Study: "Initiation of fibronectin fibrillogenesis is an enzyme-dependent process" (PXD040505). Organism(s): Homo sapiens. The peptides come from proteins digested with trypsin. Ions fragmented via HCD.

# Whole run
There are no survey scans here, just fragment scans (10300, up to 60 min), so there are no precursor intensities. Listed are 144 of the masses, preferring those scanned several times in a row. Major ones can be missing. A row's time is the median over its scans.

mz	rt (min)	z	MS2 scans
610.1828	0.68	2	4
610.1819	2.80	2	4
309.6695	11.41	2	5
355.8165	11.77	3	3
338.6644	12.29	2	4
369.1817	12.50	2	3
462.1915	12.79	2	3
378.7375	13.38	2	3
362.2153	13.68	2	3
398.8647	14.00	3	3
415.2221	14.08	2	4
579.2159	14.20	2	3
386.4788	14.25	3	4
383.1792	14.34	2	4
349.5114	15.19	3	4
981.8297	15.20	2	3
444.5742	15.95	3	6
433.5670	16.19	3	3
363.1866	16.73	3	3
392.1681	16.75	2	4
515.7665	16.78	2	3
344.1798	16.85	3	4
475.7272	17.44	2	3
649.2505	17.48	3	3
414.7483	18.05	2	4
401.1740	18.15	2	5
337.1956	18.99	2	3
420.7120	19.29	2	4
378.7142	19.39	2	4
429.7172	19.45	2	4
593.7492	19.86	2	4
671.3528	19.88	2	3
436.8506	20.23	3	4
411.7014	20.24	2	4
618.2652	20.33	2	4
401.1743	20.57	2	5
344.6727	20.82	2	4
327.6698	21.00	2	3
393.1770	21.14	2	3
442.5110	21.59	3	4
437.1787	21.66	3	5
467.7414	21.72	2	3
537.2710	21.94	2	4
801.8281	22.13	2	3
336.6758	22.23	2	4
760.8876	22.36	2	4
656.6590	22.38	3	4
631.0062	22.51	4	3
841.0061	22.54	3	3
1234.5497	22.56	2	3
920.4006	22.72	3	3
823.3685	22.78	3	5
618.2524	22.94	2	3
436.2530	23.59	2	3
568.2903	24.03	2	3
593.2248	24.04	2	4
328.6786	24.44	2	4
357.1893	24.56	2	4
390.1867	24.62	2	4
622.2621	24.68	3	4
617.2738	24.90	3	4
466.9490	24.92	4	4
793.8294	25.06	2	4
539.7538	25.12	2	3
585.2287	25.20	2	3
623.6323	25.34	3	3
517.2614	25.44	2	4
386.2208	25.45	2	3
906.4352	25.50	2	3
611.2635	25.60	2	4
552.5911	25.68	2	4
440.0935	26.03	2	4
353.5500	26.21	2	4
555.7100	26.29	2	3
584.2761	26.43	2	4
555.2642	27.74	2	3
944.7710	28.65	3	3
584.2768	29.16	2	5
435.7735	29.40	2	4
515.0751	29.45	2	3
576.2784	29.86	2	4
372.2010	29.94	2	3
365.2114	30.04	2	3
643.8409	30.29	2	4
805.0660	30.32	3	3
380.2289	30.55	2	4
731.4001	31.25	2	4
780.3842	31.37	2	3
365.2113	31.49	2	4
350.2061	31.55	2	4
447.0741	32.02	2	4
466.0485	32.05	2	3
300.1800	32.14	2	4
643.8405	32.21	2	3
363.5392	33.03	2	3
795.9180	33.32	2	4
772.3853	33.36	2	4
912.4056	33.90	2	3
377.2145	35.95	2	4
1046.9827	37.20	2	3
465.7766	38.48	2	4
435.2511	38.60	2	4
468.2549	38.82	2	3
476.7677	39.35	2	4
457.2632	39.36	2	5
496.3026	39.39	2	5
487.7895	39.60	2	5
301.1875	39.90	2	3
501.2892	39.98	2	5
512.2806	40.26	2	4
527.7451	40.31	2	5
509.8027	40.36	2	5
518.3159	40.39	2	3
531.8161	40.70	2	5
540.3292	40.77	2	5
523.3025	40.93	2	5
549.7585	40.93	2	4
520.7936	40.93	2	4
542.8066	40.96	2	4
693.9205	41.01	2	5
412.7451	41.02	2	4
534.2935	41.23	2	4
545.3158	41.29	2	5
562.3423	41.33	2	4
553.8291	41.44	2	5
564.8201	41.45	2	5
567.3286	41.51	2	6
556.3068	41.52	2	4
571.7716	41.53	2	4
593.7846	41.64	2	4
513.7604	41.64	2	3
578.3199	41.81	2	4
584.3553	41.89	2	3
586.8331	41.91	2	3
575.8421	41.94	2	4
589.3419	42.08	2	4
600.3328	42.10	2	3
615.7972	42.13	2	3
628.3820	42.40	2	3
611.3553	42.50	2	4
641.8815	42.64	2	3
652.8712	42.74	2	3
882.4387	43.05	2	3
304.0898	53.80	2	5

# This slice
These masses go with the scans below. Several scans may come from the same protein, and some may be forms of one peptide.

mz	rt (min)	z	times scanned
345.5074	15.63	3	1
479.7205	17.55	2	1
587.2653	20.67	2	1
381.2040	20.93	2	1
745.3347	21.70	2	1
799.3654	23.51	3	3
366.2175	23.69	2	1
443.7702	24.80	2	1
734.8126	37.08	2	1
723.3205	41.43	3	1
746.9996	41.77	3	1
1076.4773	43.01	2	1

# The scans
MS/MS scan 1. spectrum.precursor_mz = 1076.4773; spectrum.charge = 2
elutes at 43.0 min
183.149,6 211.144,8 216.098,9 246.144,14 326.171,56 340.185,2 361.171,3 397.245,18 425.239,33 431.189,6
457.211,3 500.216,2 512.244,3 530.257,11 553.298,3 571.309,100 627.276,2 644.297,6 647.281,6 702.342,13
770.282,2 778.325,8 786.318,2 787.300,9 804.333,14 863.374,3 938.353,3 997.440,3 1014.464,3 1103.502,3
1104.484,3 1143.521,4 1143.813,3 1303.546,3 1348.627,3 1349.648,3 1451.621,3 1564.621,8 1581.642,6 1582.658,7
Explained peaks:
internal PI-CO: 183.149
internal PI: 211.144
b2: 216.098
y2: 246.144
internal PLD: 326.171
internal PIE: 340.185
y3: 361.171
internal PLDV: 425.239
b4: 431.189
internal MPLD: 457.211
internal C[Carbamidomethyl]PIE: 500.216
b5-H2O: 512.244
b5: 530.257
y5-H2O: 553.298
y5: 571.309
b6-NH3: 627.276
b6: 644.297
internal PIEC[Carbamidomethyl]F: 647.281
y6: 702.342
internal PIEC[Carbamidomethyl]FM: 778.325
b7-H2O: 786.318
b7-NH3: 787.300
b7: 804.333
b9-NH3: 997.440
b9: 1014.464
b10: 1143.521
b11: 1303.546
y11: 1348.627
b13-NH3: 1564.621
b13: 1581.642
b13 isotope: 1582.658
Putative peptide: TNTNVNC[Carbamidomethyl]PIEC[Carbamidomethyl]FMPLDVQ (near certain, 99%)
From: Fibronectin (FN1, P02751)

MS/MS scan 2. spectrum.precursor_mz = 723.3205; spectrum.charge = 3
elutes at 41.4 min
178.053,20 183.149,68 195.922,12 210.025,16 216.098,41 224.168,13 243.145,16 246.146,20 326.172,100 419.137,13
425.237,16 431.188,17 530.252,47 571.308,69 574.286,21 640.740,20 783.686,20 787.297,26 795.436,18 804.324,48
Relative to scan 1, this peptide measures about 16.00 Da heavier. Recurring here: scan 1's b2, b4, b5, b7, y2 and y5.
Explained peaks:
b2: 216.098
y2: 246.146
internal PLD: 326.172
internal PLDV: 425.237
b4: 431.188
b5: 530.252
y5: 571.308
b7-NH3: 787.297
b7: 804.324
Putative peptide: TNTNVNC[Carbamidomethyl]PIEC[Carbamidomethyl]FM[Oxidation]PLDVQ (likely, 70%); or TNTNVNC[Carbamidomethyl]P[Oxidation]IEC[Carbamidomethyl]FMPLDVQ (long shot, 15%)
The fragments leave the site open.
From: Fibronectin (FN1, P02751)

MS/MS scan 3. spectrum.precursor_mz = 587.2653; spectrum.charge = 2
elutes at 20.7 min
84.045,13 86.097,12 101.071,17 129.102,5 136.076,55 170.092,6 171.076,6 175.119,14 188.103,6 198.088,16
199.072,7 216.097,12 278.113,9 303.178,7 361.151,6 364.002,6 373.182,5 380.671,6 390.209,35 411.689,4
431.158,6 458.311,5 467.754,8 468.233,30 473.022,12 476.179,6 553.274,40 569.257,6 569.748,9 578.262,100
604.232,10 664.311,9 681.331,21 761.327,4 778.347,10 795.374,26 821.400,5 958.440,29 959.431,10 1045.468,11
Explained peaks:
imm Q-NH3: 84.045
a1: 101.071
imm Y: 136.076
y1: 175.119
a2: 188.103
b2-H2O: 198.088
b2-NH3: 199.072
b2: 216.097
internal YN: 278.113
y2: 303.178
b3-H2O: 361.151
y3-NH3: 373.182
y3: 390.209
b4-NH3: 476.179
y4: 553.274
prec-H2O++: 578.262
b5-NH3: 604.232
y5-NH3: 664.311
y5: 681.331
y6-NH3: 778.347
y6: 795.374
y7: 958.440
y8: 1045.468
Putative peptide: QSYNQYSQR (near certain, 99%)
From: Fibronectin (FN1, P02751)

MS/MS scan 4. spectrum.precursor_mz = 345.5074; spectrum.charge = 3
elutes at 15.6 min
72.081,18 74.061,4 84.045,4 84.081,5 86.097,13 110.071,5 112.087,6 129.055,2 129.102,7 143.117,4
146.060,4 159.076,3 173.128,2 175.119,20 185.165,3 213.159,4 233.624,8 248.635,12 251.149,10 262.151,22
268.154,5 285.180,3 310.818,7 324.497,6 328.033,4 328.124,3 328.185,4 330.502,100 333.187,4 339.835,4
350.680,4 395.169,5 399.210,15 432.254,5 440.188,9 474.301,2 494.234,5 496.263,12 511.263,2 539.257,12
Explained peaks:
imm Q-NH3: 84.045
imm H: 110.071
imm R-NH3: 112.087
y1: 175.119
y4++: 248.635
y2: 262.151
prec-NH3+++: 339.835
y3: 399.210
y4: 496.263
a6: 511.263
b6: 539.257
Putative peptide: AGQQGPPHSR (toss-up, 45%)
From: Tyrosine-protein kinase receptor TYRO3 (TYRO3, Q06418), if the peptide is right

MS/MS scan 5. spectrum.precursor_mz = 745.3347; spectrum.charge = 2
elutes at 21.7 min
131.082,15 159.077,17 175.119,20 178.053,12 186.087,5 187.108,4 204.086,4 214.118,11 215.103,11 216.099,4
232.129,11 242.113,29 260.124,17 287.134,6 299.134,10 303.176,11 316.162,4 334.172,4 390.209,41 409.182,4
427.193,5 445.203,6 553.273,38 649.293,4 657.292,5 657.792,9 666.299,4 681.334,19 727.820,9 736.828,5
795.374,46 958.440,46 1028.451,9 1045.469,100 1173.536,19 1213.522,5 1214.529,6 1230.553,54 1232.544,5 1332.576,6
Against scan 3, the neutral mass is about 316.14 Da heavier. Recurring here: that scan's y1, y2, y3, y4, y5, y6, y7 and y8.
Explained peaks:
a2: 131.082
b2: 159.077
y1: 175.119
internal GQ: 186.087
internal QS: 216.099
a3: 232.129
b3-H2O: 242.113
b3: 260.124
internal TGQ: 287.134
b4-H2O: 299.134
y2: 303.176
y3: 390.209
b5-H2O: 427.193
b5: 445.203
y4: 553.273
y11-H2O++: 657.292
y11-NH3++: 657.792
y11++: 666.299
y5: 681.334
prec-NH3++: 736.828
y6: 795.374
y7: 958.440
y8-NH3: 1028.451
y8: 1045.469
y9: 1173.536
y10-NH3: 1213.522
y10-NH3 isotope: 1214.529
y10: 1230.553
Putative peptide: GTTGQSYNQYSQR (near certain, 99%)
From: Fibronectin (FN1, P02751)

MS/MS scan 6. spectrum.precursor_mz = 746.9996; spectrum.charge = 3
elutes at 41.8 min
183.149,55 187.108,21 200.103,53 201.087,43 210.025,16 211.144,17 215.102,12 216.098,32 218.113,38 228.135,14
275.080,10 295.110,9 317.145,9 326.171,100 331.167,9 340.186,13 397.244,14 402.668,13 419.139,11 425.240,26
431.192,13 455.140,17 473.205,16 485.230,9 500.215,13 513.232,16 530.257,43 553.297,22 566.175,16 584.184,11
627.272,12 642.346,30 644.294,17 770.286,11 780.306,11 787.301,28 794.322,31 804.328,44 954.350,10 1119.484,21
Compared with scan 1, this peptide measures about 87.04 Da heavier. Recurring here: that scan's b2, b4, b5, b6 and b7.
Explained peaks:
y2-H2O: 200.103
y2-NH3: 201.087
b2: 216.098
y2: 218.113
b3: 317.145
internal PLD: 326.171
internal PIE: 340.186
internal PLDV: 425.240
b4: 431.192
internal C[Carbamidomethyl]FM[Oxidation]: 455.140
internal M[Oxidation]PLD: 473.205
internal C[Carbamidomethyl]PIE: 500.215
b5-NH3: 513.232
b5: 530.257
internal PLDVQ: 553.297
internal EC[Carbamidomethyl]FM[Oxidation]: 584.184
b6-NH3: 627.272
y6: 642.346
b6: 644.294
b7-NH3: 787.301
internal PIEC[Carbamidomethyl]FM[Oxidation]: 794.322
b7: 804.328
Putative peptide: TNTNVNC[Carbamidomethyl]PIEC[Carbamidomethyl]FM[Oxidation]PLDVQA (likely, 75%); or TNTNVNC[Carbamidomethyl]P[Oxidation]IEC[Carbamidomethyl]FMPLDVQA (long shot, 10%)
The fragments leave the site open.
From: Fibronectin (FN1, P02751)

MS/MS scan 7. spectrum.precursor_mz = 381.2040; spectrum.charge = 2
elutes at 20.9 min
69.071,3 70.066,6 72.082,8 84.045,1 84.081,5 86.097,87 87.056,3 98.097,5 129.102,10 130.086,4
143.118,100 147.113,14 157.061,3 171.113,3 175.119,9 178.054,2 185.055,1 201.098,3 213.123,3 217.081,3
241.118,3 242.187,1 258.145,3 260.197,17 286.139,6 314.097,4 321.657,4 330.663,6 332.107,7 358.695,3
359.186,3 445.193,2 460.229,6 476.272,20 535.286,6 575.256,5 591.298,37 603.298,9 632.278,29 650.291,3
Explained peaks:
imm E-H2O: 84.045
imm K-NH3: 84.081
imm L/I: 86.097
y1-H2O: 129.102
y1-NH3: 130.086
a2: 143.118
y1: 147.113
b2: 171.113
y2-H2O: 242.187
b3: 258.145
y2: 260.197
internal SDE-H2O: 314.097
internal SDE: 332.107
internal ISDE: 445.193
y5: 591.298
Putative peptide: GISDELK (likely, 75%); or GIDTVEK (long shot, 15%)
Another sequence also explains some of the peaks.
From: Tyrosine-protein kinase receptor TYRO3 (TYRO3, Q06418), if the peptide is right

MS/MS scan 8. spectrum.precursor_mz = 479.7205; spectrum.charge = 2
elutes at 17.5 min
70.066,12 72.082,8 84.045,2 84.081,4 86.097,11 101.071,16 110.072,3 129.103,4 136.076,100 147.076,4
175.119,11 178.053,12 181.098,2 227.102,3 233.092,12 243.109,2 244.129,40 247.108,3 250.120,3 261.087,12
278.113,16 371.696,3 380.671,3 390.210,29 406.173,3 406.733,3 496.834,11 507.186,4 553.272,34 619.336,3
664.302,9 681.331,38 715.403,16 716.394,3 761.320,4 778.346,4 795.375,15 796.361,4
Against scan 3, this peptide measures about 215.09 Da lighter. Shared peaks include scan 3's y1, y3, y4, y5 and y6.
Explained peaks:
imm Q-NH3: 84.045
imm Q: 101.071
imm Y: 136.076
y1: 175.119
internal NQ: 243.109
a2: 250.120
b2-NH3: 261.087
b2: 278.113
y3: 390.210
b3: 406.173
y4: 553.272
y5-NH3: 664.302
y5: 681.331
y6-NH3: 778.346
y6: 795.375
Putative peptide: YNQYSQR (near certain, 99%)
From: Fibronectin (FN1, P02751)

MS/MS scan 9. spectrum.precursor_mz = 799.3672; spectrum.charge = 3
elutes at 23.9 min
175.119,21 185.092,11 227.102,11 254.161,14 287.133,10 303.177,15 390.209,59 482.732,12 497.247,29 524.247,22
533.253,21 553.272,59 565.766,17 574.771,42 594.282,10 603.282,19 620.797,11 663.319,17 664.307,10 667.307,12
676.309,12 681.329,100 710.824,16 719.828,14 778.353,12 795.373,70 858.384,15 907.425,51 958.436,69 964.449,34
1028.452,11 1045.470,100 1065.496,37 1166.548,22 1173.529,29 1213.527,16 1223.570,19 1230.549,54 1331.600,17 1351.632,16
Relative to scan 5, this peptide measures about 906.42 Da heavier. The peaks in common include scan 5's y2, y3, y4, y6, y7, y8, y9 and y10. Shifted by that mass: scan 5's b2 to 1065.496 (b11 here), b3 to 1166.548 (b12 here), b5 to 1351.632 (b14 here).
Explained peaks:
y1: 175.119
internal PS: 185.092
internal EP: 227.102
b2: 254.161
internal TGQ: 287.133
y2: 303.177
y3: 390.209
b10++: 482.732
b5: 497.247
b11-H2O++: 524.247
b11++: 533.253
y4: 553.272
b12-H2O++: 574.771
b13-H2O++: 603.282
b7-H2O: 663.319
b7-NH3: 664.307
b14-H2O++: 667.307
b14++: 676.309
b7: 681.329
b15-H2O++: 710.824
b15++: 719.828
y6-NH3: 778.353
y6: 795.373
b17++: 858.384
b9: 907.425
y7: 958.436
b10: 964.449
y8-NH3: 1028.452
y8: 1045.470
b11: 1065.496
b12: 1166.548
y9: 1173.529
y10-NH3: 1213.527
b13: 1223.570
y10: 1230.549
y11: 1331.600
b14: 1351.632
Putative peptide: RPGGEPSPEGTTGQSYNQYSQR (near certain, 99%)
From: Fibronectin (FN1, P02751)

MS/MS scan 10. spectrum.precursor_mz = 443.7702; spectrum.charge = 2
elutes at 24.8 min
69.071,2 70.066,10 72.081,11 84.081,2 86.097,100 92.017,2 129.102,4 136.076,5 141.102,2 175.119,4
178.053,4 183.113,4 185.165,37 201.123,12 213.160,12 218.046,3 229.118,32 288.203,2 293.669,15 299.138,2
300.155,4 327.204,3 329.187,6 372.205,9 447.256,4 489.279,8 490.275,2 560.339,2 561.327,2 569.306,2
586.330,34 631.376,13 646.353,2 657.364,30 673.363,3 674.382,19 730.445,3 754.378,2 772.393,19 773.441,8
Explained peaks:
imm V: 72.081
imm K-NH3: 84.081
imm L/I: 86.097
y1-H2O: 129.102
a2: 185.165
b2: 213.160
b3: 327.204
y3: 447.256
y4: 560.339
y5: 674.382
Putative peptide: IVNLK[Carbamyl]EK (toss-up, 55%); or IVNLKEK[Carbamyl] (long shot, 5%)
The fragments leave the site open.
From: Fibrinogen gamma chain (FGG, P02679), if the peptide is right

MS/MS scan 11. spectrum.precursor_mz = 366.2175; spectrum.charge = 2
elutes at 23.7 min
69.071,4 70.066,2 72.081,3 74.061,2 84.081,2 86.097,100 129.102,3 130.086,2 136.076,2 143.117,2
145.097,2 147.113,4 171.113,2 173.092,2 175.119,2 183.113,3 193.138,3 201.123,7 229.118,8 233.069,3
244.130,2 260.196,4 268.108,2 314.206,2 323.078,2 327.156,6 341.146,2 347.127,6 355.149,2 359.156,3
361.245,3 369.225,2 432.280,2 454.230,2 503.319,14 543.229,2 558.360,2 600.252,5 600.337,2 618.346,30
Explained peaks:
imm T: 74.061
imm K-NH3: 84.081
imm L/I: 86.097
y1-H2O: 129.102
y1-NH3: 130.086
internal AT-CO: 145.097
y1: 147.113
internal AT: 173.092
a2: 201.123
b2: 229.118
internal AAT: 244.130
y2: 260.196
internal DAAT: 359.156
y3: 361.245
y4: 432.280
b5-H2O: 454.230
y5: 503.319
y6-H2O: 600.337
y6: 618.346
Putative peptide: IDAATLK (near certain, 98%)
From: Fibrinogen gamma chain (FGG, P02679) (or a close relative)

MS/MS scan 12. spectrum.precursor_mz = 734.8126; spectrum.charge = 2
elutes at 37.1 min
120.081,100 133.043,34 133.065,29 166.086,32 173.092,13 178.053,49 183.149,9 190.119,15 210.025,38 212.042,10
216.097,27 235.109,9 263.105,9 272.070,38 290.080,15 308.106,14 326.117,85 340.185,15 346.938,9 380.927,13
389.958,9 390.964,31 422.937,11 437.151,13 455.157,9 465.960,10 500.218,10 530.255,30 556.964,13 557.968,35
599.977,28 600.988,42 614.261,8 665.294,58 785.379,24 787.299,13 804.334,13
Against scan 1, the neutral mass is about 683.33 Da lighter. The peaks in common include scan 1's b2, b5 and b7. Moved by the same mass: that scan's y11 to 665.294 (y5 here).
Explained peaks:
imm F: 120.081
imm C(cam): 133.043
y1: 166.086
b2: 216.097
internal EC[Carbamidomethyl]-H2O: 272.070
internal EC[Carbamidomethyl]: 290.080
y2-H2O: 308.106
y2: 326.117
internal PIE: 340.185
y3-H2O: 437.151
y3: 455.157
internal C[Carbamidomethyl]PIE: 500.218
b5: 530.255
y5: 665.294
b7-NH3: 787.299
b7: 804.334
Putative peptide: TNTNVNC[Carbamidomethyl]PIEC[Carbamidomethyl]F (near certain, 99%)
From: Fibronectin (FN1, P02751)

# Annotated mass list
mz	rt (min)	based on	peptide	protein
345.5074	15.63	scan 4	AGQQGPPHSR (only a guess)	TYRO3, if the peptide is right
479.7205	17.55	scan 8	YNQYSQR	FN1
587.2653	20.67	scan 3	QSYNQYSQR	FN1
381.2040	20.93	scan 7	GISDELK (uncertain)	TYRO3, if the peptide is right
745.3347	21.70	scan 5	GTTGQSYNQYSQR	FN1
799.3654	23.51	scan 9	RPGGEPSPEGTTGQSYNQYSQR	FN1
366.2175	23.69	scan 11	IDAATLK	FGG (or a close relative)
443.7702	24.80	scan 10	IVNLK[Carbamyl]EK (uncertain)	FGG, if the peptide is right
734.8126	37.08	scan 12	TNTNVNC[Carbamidomethyl]PIEC[Carbamidomethyl]F	FN1
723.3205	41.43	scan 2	TNTNVNC[Carbamidomethyl]PIEC[Carbamidomethyl]FM[Oxidation]PLDVQ (site uncertain)	FN1
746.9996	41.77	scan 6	TNTNVNC[Carbamidomethyl]PIEC[Carbamidomethyl]FM[Oxidation]PLDVQA (site uncertain)	FN1
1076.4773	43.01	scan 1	TNTNVNC[Carbamidomethyl]PIEC[Carbamidomethyl]FMPLDVQ	FN1

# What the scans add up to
- Scans 1, 2, 3, 5, 6, 8, 9 and 12: 7 peptides of Fibronectin (FN1, P02751). These scans cover residues 2426-2447 and 2452-2470 of its 2477 residues.